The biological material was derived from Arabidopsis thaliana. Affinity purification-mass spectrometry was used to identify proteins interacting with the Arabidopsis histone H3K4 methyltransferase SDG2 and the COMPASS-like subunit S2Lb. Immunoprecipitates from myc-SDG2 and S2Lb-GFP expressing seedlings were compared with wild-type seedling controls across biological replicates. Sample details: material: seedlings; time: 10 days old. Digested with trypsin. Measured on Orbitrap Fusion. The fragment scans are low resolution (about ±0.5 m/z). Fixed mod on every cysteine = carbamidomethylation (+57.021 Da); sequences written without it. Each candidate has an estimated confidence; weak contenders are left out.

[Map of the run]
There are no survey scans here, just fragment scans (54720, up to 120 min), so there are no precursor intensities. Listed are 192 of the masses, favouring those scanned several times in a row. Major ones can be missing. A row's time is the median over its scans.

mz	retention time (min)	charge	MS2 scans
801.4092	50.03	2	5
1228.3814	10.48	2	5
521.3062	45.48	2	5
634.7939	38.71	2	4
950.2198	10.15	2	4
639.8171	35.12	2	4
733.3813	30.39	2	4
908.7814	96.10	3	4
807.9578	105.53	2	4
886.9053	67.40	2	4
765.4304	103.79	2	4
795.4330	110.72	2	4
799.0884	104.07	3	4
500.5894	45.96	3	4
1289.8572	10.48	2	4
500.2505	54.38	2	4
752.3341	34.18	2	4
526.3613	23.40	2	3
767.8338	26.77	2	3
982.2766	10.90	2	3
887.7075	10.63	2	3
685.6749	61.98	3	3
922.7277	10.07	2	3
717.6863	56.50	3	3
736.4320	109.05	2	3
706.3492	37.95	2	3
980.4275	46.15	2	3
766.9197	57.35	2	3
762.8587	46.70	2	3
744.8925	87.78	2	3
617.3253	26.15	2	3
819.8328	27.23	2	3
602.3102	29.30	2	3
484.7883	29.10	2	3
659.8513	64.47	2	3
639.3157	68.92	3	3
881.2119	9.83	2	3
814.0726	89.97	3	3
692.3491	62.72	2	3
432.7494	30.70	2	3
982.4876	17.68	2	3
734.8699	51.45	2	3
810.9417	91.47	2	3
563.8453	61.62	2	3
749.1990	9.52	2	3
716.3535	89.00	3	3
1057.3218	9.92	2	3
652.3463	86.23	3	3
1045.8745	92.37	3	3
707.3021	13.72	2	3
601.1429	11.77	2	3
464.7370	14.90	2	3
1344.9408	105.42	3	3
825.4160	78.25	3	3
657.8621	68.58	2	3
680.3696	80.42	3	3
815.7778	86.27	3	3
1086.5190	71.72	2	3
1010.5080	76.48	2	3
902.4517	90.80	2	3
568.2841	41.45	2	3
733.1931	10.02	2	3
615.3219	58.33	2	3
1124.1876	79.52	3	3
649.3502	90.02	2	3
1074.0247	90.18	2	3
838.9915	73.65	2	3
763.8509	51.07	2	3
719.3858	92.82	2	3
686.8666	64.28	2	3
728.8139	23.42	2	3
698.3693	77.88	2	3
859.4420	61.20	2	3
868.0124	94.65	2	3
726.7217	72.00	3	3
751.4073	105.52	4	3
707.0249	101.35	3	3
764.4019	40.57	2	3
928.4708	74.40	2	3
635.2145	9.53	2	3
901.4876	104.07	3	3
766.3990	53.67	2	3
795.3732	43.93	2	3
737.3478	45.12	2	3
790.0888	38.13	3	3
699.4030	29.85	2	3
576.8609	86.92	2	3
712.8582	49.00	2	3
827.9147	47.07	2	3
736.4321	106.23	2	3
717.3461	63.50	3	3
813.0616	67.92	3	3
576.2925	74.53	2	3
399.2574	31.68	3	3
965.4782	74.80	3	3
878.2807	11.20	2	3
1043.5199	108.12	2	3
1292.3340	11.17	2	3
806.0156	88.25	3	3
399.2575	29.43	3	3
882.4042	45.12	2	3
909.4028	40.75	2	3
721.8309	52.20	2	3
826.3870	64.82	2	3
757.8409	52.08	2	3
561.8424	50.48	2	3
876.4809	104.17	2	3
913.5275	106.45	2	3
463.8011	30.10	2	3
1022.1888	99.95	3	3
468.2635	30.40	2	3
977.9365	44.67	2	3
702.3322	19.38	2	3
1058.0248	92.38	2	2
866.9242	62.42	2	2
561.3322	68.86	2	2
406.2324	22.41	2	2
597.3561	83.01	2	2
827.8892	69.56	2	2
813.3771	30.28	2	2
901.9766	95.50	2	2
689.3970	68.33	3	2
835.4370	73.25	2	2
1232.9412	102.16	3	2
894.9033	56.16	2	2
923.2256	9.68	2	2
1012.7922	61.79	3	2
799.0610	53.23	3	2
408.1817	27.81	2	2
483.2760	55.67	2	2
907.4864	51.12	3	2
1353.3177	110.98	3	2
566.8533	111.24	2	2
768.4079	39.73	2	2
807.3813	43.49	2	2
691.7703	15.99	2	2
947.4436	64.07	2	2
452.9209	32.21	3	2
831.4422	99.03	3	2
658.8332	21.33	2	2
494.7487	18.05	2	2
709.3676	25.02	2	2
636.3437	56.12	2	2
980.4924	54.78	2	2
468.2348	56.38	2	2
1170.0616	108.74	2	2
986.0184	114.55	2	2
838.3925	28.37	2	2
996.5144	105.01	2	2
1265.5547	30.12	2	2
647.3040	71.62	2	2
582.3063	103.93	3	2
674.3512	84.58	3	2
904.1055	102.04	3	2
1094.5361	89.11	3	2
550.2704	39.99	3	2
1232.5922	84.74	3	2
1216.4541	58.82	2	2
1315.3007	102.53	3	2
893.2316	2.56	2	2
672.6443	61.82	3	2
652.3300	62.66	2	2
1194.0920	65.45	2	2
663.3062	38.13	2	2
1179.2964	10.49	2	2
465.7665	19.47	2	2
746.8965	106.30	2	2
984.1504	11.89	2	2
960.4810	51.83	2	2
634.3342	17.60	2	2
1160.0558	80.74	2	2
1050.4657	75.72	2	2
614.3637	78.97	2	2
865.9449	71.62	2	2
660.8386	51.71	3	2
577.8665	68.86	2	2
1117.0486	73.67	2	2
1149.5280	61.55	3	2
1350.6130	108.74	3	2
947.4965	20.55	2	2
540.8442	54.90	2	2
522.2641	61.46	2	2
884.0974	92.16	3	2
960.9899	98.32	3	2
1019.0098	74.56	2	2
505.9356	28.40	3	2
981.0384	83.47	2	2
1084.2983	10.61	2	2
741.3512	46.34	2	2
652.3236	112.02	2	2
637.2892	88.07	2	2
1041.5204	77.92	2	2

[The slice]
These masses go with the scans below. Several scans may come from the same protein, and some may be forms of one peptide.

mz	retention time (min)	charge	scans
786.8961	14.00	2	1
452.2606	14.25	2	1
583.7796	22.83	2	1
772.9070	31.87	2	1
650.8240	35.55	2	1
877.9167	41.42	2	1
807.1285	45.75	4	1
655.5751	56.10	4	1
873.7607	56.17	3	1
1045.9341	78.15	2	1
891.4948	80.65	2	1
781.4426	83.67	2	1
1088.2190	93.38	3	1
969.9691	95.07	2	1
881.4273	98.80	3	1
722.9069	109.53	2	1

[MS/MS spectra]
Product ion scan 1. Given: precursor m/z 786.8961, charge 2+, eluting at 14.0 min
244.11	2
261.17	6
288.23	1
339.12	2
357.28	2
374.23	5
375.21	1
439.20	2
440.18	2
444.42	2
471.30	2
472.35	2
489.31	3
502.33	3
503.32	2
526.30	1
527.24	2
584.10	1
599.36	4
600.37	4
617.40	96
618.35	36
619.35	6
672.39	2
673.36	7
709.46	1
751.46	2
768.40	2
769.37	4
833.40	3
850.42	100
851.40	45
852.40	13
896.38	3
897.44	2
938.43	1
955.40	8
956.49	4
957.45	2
Matched peaks: none made
Putative peptide: unassigned

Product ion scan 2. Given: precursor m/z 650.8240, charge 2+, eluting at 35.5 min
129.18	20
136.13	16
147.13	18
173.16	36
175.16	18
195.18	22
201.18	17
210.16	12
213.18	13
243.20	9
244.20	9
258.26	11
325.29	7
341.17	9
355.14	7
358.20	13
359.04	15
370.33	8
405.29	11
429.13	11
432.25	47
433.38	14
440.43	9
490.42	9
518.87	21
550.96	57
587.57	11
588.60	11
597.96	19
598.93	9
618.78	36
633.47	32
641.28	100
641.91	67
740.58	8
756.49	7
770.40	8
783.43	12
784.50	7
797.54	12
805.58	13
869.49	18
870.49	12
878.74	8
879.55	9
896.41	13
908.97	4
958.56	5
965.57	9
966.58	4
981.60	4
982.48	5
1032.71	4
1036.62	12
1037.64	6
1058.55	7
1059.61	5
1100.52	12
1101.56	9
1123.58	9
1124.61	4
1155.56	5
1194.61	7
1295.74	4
Matched peaks: 147.13 -> y1 +K, 432.25 -> y4 +PGM, 783.43 -> y7 +DHV, 896.41 -> y8 +I, 1100.52 -> y10 +GM[Oxidation], 550.96 -> y10^2, 201.18 -> b2 +SI, 258.26 -> b3 +G, 405.29 -> b4 +M[Oxidation], 633.47 -> b6 +ID, 770.40 -> b7 +H, 869.49 -> b8 +V, 129.18 -> y1-18, 879.55 -> y8-17, 173.16 -> a2, 641.91 -> prec-18^2, 433.38 -> y4 M+1, 784.50 -> y7 M+1, 870.49 -> b8 M+1, 1101.56 -> y10 M+1
Putative peptide: SIGM[Oxidation]IDHVPGMK
Assignment confidence: secure

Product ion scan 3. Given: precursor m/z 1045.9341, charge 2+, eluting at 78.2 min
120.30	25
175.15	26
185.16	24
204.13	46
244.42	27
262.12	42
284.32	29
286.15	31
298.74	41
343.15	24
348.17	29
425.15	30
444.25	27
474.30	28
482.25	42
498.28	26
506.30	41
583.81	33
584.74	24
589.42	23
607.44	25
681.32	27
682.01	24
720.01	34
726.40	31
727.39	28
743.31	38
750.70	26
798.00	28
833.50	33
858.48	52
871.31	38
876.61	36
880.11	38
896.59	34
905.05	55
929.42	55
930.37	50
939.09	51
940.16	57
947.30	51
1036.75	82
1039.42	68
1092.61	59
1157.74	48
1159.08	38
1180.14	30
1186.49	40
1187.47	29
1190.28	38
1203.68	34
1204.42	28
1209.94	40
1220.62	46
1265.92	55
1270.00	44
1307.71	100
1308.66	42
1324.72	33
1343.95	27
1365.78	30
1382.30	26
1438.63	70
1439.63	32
Matched peaks: 175.15 -> y1 +R, 425.15 -> y3 +YS, 482.25 -> y4 +G, 743.31 -> y6 +NF, 858.48 -> y7 +D, 929.42 -> y8 +A, 1092.61 -> y9 +Y, 1220.62 -> y10 +Q, 1307.71 -> y11 +S, 1438.63 -> y12 +M, 720.01 -> y12^2, 506.30 -> b4, 871.31 -> b7 +FMS, 262.12 -> y2 or b2, 1036.75 -> prec-18^2, 1308.66 -> y11 M+1, 1439.63 -> y12 M+1
Putative peptide: FNDEFMSQYADNFGYSR
Assignment confidence: secure

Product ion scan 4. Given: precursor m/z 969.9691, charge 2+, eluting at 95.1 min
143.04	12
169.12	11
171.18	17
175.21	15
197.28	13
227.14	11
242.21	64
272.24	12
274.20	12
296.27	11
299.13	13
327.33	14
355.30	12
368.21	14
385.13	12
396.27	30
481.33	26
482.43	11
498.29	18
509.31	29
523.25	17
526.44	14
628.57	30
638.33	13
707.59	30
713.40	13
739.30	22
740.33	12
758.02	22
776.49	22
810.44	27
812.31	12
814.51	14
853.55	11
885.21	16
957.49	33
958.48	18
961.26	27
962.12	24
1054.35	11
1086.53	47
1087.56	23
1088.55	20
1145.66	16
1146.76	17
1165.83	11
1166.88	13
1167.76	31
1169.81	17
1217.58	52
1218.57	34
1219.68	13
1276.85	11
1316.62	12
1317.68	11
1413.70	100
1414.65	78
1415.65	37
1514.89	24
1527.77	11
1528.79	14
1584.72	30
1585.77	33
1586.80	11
Matched peaks: 175.21 -> y1 +R, 523.25 -> y4 +FNS, 638.33 -> y5 +D, 739.30 -> y6 +T, 810.44 -> y7 +A, 957.49 -> y8 +F, 1086.53 -> y9 +E, 1217.58 -> y10 +M, 1316.62 -> y11 +V, 1413.70 -> y12 +P, 707.59 -> y12^2, 1527.77 -> y13 +N, 1584.72 -> y14 +G, 885.21 -> y16^2 +AI, 171.18 -> b2 +GI, 242.21 -> b3 +A, 355.30 -> b4 +I, 526.44 -> b6 +GN, 853.55 -> b9 +PVM, 509.31 -> b6-17, 143.04 -> a2, 327.33 -> a4, 498.29 -> a6, 961.26 -> prec-18^2, 740.33 -> y6 M+1, 958.48 -> y8 M+1, 1087.56 -> y9 M+1, 1218.57 -> y10 M+1, 1317.68 -> y11 M+1, 1414.65 -> y12 M+1, 1585.77 -> y14 M+1
Putative peptide: GIAIGNPVMEFATDFNSR
Assignment confidence: secure

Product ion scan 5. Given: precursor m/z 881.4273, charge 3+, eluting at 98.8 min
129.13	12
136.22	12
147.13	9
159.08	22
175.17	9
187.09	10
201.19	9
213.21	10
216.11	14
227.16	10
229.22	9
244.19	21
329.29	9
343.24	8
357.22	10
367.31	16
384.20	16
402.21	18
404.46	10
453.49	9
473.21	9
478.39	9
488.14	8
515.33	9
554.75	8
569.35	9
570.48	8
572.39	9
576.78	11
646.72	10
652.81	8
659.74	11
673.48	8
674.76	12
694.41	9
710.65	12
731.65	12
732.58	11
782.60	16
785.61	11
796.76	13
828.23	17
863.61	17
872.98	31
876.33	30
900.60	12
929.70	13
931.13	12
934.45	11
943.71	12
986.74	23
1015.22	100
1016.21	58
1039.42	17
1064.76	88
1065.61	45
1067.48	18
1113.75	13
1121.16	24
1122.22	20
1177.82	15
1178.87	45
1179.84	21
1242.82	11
Matched peaks: 147.13 -> y1 +K, 828.23 -> y14^2, 986.74 -> y17^2 +SDD, 1015.22 -> y18^2 +G, 1064.76 -> y19^2 +V, 1121.16 -> y20^2 +I, 1178.87 -> y21^2 +D, 1242.82 -> y23^2 +GA, 159.08 -> b2 +SA, 216.11 -> b3 +G, 402.21 -> b5 +AD, 515.33 -> b6 +I, 129.13 -> y1-18, 384.20 -> b5-18
Putative peptide: SAGADIVGSDDLIEQIKGGFMEFDK
Assignment confidence: probable

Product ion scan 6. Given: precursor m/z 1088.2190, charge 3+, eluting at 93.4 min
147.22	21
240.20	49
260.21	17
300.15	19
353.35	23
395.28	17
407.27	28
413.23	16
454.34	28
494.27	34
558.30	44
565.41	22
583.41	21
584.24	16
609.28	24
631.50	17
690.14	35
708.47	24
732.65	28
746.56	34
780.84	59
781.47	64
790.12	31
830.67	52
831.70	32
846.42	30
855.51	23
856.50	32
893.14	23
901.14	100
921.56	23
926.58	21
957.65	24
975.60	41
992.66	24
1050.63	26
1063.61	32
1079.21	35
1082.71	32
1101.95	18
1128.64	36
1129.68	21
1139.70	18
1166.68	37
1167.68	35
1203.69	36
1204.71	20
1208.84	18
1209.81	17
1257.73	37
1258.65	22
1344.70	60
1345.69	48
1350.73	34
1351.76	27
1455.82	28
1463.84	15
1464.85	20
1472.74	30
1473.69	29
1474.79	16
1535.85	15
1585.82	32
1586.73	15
Matched peaks: 147.22 -> y1 +K, 407.27 -> y3 +PY, 494.27 -> y4 +S, 609.28 -> y5 +D, 708.47 -> y6 +V, 855.51 -> y7 +F, 926.58 -> y8 +A, 1128.64 -> y10 +DS, 1257.73 -> y11 +E, 1344.70 -> y12 +S, 1472.74 -> y13 +Q, 1585.82 -> y14 +L, 1455.82 -> y27^2, 240.20 -> b2 +[Delta:H(2)C(2)]-VN, 353.35 -> b3 +I, 454.34 -> b4 +T, 583.41 -> b5 +E, 921.56 -> b8 +KPI, 992.66 -> b9 +A, 1166.68 -> b11 +SS, 690.14 -> b13^2 +PD, 746.56 -> b14^2 +L, 790.12 -> b15^2 +S, 565.41 -> b5-18, 975.60 -> b9-17, 830.67 -> b16-18^2, 1463.84 -> a14, 1129.68 -> y10 M+1, 1167.68 -> b11 M+1, 1258.65 -> y11 M+1, 1345.69 -> y12 M+1, 1473.69 -> y13 M+1, 1586.73 -> y14 M+1
Putative peptide: [Delta:H(2)C(2)]-VNITEKPIASSPDLSVLQSEDSAFVDSPYK
Assignment confidence: probable

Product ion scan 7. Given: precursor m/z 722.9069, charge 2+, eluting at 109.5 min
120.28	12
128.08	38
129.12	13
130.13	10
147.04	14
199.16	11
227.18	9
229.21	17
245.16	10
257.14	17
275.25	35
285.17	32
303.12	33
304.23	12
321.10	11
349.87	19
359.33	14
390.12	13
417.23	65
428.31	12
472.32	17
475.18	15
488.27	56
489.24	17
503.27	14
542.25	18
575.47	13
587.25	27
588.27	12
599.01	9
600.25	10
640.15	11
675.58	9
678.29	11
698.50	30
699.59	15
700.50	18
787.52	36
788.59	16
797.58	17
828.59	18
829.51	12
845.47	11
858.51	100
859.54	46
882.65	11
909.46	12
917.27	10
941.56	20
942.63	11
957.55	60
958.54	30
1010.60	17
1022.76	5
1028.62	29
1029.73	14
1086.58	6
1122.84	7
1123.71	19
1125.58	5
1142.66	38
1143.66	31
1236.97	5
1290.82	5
Matched peaks: 147.04 -> y1 +K, 359.33 -> y3 +IV, 472.32 -> y4 +L, 787.52 -> y7 +AED, 858.51 -> y8 +A, 957.55 -> y9 +V, 1028.62 -> y10 +A, 1142.66 -> y11 +N, 303.12 -> b2 +[Acetyl]-LF, 417.23 -> b3 +N, 488.27 -> b4 +A, 1086.58 -> b10, 229.21 -> y2-17, 349.87 -> y6-18^2, 1010.60 -> y10-18, 1125.58 -> y11-17, 285.17 -> b2-18, 128.08 -> a1, 275.25 -> a2, 587.25 -> b5 or y5, 489.24 -> b4 M+1, 788.59 -> y7 M+1, 859.54 -> y8 M+1, 958.54 -> y9 M+1, 1029.73 -> y10 M+1, 1143.66 -> y11 M+1
Putative peptide: [Acetyl]-LFNAVAAEDLIVK
Assignment confidence: favoured

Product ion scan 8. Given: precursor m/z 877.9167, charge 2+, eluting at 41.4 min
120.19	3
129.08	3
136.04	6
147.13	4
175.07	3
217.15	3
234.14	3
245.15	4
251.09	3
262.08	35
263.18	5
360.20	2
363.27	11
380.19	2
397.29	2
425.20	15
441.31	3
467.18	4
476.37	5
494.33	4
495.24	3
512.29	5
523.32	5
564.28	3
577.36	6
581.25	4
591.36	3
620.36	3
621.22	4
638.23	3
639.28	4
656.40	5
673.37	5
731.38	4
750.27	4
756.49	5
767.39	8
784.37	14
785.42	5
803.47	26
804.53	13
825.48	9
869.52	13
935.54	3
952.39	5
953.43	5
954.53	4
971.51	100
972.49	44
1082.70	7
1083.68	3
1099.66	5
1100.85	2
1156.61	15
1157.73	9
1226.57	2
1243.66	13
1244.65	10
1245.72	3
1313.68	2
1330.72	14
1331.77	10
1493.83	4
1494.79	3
Matched peaks: 147.13 -> y1 +K, 363.27 -> y3 +TD, 476.37 -> y4 +I, 577.36 -> y5 +T, 803.47 -> y7 +PE, 971.51 -> y9 +PA, 1099.66 -> y10 +Q, 1156.61 -> y11 +G, 1243.66 -> y12 +S, 1330.72 -> y13 +S, 425.20 -> b3 +FNY, 512.29 -> b4 +S, 656.40 -> b6 +SG, 784.37 -> b7 +Q, 952.39 -> b9 +PA, 129.08 -> y1-18, 1226.57 -> y12-17, 1313.68 -> y13-17, 494.33 -> b4-18, 581.25 -> b5-18, 638.23 -> b6-18, 639.28 -> b6-17, 767.39 -> b7-17, 935.54 -> b9-17, 234.14 -> a2, 397.29 -> a3, 756.49 -> a7, 262.08 -> y2 or b2, 136.04 -> immonium Y, 972.49 -> y9 M+1, 1100.85 -> y10 M+1, 1157.73 -> y11 M+1, 1244.65 -> y12 M+1, 1331.77 -> y13 M+1
Putative peptide: FNYSSGQPAPETITDK
Assignment confidence: probable

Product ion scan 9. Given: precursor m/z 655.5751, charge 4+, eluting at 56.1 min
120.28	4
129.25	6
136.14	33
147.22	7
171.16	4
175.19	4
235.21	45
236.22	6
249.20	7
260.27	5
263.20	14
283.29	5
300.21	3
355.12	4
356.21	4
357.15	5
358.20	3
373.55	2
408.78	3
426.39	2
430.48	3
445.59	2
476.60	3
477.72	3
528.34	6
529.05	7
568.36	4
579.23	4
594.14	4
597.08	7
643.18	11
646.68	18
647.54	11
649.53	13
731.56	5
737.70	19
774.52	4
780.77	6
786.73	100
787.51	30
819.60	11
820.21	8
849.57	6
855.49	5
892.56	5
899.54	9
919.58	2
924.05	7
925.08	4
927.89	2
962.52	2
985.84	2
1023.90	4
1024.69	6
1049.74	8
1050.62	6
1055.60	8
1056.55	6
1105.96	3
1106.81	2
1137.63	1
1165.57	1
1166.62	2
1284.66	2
Matched peaks: 147.22 -> y1 +K, 260.27 -> y2 +I, 1055.60 -> y9, 528.34 -> y9^2, 597.08 -> y10^2 +H, 855.49 -> y14^2, 924.05 -> y15^2 +H, 737.70 -> y18^3 +YSI, 786.73 -> y19^3 +F, 263.20 -> b2 +YV, 892.56 -> b7-18, 235.21 -> a2, 120.28 -> immonium F, 136.14 -> immonium Y, 1056.55 -> y9 M+1
Putative peptide: YVFYSIHNCDKHPEVPLMEIK
Assignment confidence: secure

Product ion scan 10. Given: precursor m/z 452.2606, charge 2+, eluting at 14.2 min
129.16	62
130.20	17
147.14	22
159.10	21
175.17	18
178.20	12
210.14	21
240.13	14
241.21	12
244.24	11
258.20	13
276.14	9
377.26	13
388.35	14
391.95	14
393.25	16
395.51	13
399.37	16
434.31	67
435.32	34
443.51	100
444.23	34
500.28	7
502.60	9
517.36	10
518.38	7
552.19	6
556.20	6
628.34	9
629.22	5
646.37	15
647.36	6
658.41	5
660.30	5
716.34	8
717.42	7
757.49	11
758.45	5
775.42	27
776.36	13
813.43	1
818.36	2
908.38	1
Matched peaks: 147.14 -> y1 +K, 276.14 -> y2 +E, 517.36 -> y4 +LK, 646.37 -> y5 +E, 775.42 -> y6 +E, 388.35 -> y6^2, 258.20 -> b2 +KE, 500.28 -> b4 +EL, 628.34 -> b5 +K, 757.49 -> b6 +E, 129.16 -> y1-18, 240.13 -> b2-18, 443.51 -> prec-18^2, 444.23 -> prec-17^2, 647.36 -> y5 M+1, 776.36 -> y6 M+1
Putative peptide: KEELKEK
Assignment confidence: secure

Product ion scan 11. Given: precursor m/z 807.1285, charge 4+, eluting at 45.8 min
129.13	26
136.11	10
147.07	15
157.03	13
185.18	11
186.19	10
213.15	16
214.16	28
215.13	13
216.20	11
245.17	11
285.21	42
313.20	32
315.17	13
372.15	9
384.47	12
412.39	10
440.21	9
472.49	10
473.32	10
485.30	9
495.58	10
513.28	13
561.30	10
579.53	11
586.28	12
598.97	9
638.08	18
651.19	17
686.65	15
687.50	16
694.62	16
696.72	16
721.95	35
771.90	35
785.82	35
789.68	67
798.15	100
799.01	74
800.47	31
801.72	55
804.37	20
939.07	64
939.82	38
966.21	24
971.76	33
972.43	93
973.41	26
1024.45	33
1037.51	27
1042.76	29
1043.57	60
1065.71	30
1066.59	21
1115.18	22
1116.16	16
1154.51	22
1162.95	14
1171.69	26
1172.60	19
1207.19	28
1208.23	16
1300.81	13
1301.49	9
Matched peaks: 147.07 -> y1 +K, 804.37 -> y7, 771.90 -> y13^2, 1065.71 -> y18^2, 1115.18 -> y19^2 +V, 1171.69 -> y20^2 +L, 1207.19 -> y21^2 +A, 939.07 -> y24^3 +TNW, 971.76 -> y25^3 +V, 157.03 -> b2 +VG, 214.16 -> b3 +G, 313.20 -> b4 +V, 412.39 -> b5 +V, 513.28 -> b6 +T, 1154.51 -> b21^2, 485.30 -> a6, 129.13 -> a2 or y1-18
Putative peptide: VGGVVTNWALVAQNHHTQSCM[Oxidation]DPNVM[Oxidation]EAK
Assignment confidence: secure

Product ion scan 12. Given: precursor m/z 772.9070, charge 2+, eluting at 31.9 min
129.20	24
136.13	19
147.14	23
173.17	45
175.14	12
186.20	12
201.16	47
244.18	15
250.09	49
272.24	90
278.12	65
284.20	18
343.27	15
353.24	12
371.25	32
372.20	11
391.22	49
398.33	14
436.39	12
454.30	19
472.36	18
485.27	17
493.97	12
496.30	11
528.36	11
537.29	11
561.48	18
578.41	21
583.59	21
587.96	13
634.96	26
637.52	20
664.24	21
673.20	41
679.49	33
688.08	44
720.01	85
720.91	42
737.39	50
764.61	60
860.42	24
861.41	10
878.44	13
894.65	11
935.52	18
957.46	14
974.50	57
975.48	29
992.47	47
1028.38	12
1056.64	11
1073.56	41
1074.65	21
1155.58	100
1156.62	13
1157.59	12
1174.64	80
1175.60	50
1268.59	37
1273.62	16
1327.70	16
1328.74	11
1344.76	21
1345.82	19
Matched peaks: 147.14 -> y1 +K, 284.20 -> y2 +H, 398.33 -> y3 +N, 860.42 -> y7, 974.50 -> y8 +N, 1073.56 -> y9 +V, 537.29 -> y9^2, 1174.64 -> y10 +T, 587.96 -> y10^2, 1273.62 -> y11 +V, 637.52 -> y11^2, 1344.76 -> y12 +A, 673.20 -> y12^2, 201.16 -> b2 +TV, 272.24 -> b3 +A, 371.25 -> b4 +V, 472.36 -> b5 +T, 129.20 -> y1-18, 957.46 -> y8-17, 1327.70 -> y12-17, 353.24 -> b4-18, 454.30 -> b5-18, 173.17 -> a2, 244.18 -> a3, 343.27 -> a4, 136.13 -> immonium Y, 372.20 -> b4 M+1, 861.41 -> y7 M+1, 975.48 -> y8 M+1, 1074.65 -> y9 M+1, 1175.60 -> y10 M+1, 1328.74 -> y12-17 M+1, 1345.82 -> y12 M+1
Putative peptide: TVAVTVNGEIYNHK
Assignment confidence: secure

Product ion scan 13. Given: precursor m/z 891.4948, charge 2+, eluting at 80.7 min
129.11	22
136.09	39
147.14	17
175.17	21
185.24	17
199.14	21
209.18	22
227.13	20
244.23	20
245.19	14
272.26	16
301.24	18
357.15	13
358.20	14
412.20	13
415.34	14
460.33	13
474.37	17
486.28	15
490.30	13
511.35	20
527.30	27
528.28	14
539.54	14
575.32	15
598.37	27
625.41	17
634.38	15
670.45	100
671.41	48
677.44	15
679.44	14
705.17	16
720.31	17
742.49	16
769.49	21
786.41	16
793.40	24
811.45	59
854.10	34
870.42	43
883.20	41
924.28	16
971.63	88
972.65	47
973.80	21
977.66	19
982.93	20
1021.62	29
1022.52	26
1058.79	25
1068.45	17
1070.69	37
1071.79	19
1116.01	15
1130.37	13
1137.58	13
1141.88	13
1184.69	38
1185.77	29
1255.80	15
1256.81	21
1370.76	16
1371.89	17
Matched peaks: 175.17 -> y1 +R, 474.37 -> y4 +SVL, 670.45 -> y6 +PV, 769.49 -> y7 +V, 870.42 -> y8 +T, 971.63 -> y9 +T, 486.28 -> y9^2, 1070.69 -> y10 +V, 1184.69 -> y11 +N, 1255.80 -> y12 +A, 1370.76 -> y13 +D, 227.13 -> b2 +[Acetyl]-LA, 412.20 -> b4 +GQ, 527.30 -> b5 +D, 598.37 -> b6 +A, 811.45 -> b8 +NV, 209.18 -> b2-18, 793.40 -> b8-18, 199.14 -> a2, 671.41 -> y6 M+1, 972.65 -> y9 M+1, 1071.79 -> y10 M+1, 1185.77 -> y11 M+1, 1371.89 -> y13 M+1
Putative peptide: [Acetyl]-LAGQDANVTTVPVSVLR
Assignment confidence: favoured

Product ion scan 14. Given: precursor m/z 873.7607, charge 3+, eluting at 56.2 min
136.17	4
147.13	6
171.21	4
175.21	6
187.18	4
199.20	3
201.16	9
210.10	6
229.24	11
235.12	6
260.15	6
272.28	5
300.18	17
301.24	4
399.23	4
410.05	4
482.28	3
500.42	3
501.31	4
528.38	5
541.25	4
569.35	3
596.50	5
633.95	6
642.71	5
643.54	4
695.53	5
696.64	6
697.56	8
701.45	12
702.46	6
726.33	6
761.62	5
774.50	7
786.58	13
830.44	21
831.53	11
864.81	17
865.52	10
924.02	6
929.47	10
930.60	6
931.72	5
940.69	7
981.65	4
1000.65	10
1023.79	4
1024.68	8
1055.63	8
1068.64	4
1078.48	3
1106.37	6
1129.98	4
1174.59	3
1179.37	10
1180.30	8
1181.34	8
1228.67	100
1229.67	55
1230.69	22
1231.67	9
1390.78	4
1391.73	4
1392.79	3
Same neutral mass as scan 9, at another charge and at about the same time. The peaks in common include that scan's y1, y2, y9, y9^2, y15^2 and y19^3.
Matched peaks: 147.13 -> y1 +K, 260.15 -> y2 +I, 1055.63 -> y9, 528.38 -> y9^2, 924.02 -> y15^2, 1179.37 -> y19^2, 786.58 -> y19^3, 1228.67 -> y20^2 +V, 410.05 -> b3 +YVF, 1174.59 -> y10-18, 235.12 -> a2
Putative peptide: YVFYSIHNCDKHPEVPLMEIK
Assignment confidence: probable

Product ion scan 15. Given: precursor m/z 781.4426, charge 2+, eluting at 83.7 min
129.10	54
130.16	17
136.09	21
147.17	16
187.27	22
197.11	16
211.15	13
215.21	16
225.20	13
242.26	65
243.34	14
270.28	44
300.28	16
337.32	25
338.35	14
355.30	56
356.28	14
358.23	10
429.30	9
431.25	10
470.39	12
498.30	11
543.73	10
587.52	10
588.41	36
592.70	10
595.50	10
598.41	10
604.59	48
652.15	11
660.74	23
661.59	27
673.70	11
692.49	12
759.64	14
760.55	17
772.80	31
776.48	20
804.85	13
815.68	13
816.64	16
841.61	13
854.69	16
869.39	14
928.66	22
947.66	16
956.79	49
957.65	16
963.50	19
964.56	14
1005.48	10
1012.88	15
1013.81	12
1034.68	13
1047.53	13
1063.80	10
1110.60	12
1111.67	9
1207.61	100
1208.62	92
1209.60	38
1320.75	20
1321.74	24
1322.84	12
Matched peaks: 147.17 -> y1 +K, 588.41 -> y5, 963.50 -> y8 +FEV, 1110.60 -> y9 +F, 1207.61 -> y10 +P, 604.59 -> y10^2, 1320.75 -> y11 +L, 242.26 -> b2 +LK, 355.30 -> b3 +L, 129.10 -> y1-18, 225.20 -> b2-17, 337.32 -> b3-18, 772.80 -> prec-18^2, 356.28 -> b3 M+1, 964.56 -> y8 M+1, 1111.67 -> y9 M+1, 1208.62 -> y10 M+1
Putative peptide: LKLPFFEVPTGWK
Assignment confidence: secure

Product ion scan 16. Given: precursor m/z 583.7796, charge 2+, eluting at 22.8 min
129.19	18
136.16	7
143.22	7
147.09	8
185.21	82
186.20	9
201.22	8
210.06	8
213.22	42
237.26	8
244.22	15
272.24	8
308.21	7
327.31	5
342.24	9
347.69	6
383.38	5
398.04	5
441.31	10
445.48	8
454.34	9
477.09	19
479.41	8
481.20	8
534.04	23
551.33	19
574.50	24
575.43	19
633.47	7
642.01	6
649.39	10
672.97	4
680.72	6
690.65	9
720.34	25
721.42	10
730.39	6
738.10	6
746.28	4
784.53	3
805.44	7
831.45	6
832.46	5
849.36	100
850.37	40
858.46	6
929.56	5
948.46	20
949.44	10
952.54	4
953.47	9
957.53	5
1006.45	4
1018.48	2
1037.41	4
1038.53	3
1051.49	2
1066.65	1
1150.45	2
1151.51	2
Matched peaks: 147.09 -> y1 +K, 479.41 -> y4 +NFA, 129.19 -> b2 +AG, 201.22 -> y2-17, 784.53 -> b8-18
Putative peptide: AGGMELENFAK
Assignment confidence: probable

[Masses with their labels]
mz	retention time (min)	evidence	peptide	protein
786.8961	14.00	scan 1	no label	-
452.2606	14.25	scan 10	KEELKEK	HSP90-2 (or a close relative)
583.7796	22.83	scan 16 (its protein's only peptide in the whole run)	AGGMELENFAK	Uncharacterized protein (A0A178U5J6) (rests on one peptide)
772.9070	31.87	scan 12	TVAVTVNGEIYNHK	ASN2
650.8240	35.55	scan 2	SIGM[Oxidation]IDHVPGMK	THI1
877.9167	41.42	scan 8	FNYSSGQPAPETITDK	PGMP
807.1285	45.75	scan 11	VGGVVTNWALVAQNHHTQSCM[Oxidation]DPNVM[Oxidation]EAK	THI1
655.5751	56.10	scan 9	YVFYSIHNCDKHPEVPLMEIK	hypothetical protein (A0A7G2F3G0)
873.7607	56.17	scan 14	YVFYSIHNCDKHPEVPLMEIK	hypothetical protein (A0A7G2F3G0)
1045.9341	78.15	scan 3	FNDEFMSQYADNFGYSR	GGAT2
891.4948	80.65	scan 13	[Acetyl]-LAGQDANVTTVPVSVLR (uncertain)	hypothetical protein (A0A7G2F3G0), if the peptide is right
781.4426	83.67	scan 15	LKLPFFEVPTGWK	PGMP
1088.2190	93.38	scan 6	[Delta:H(2)C(2)]-VNITEKPIASSPDLSVLQSEDSAFVDSPYK	Clustered mitochondria protein homolog (A0A7G2EQQ3)
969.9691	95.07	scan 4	GIAIGNPVMEFATDFNSR	SCPL46
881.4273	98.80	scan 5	SAGADIVGSDDLIEQIKGGFMEFDK	RPL1
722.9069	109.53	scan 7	[Acetyl]-LFNAVAAEDLIVK (uncertain)	THI1, if the peptide is right

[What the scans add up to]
- Scans 2 and 11: 2 peptides of Thiamine thiazole synthase, chloroplastic (THI1, Q38814). These scans cover residues 197-225 and 247-258 of its 349 residues. Scan 7 may belong here too.
- Scans 8 and 15: 2 peptides of Phosphoglucomutase, chloroplastic (PGMP, Q9SCY0). These scans cover residues 195-210 and 405-417 of its 623 residues.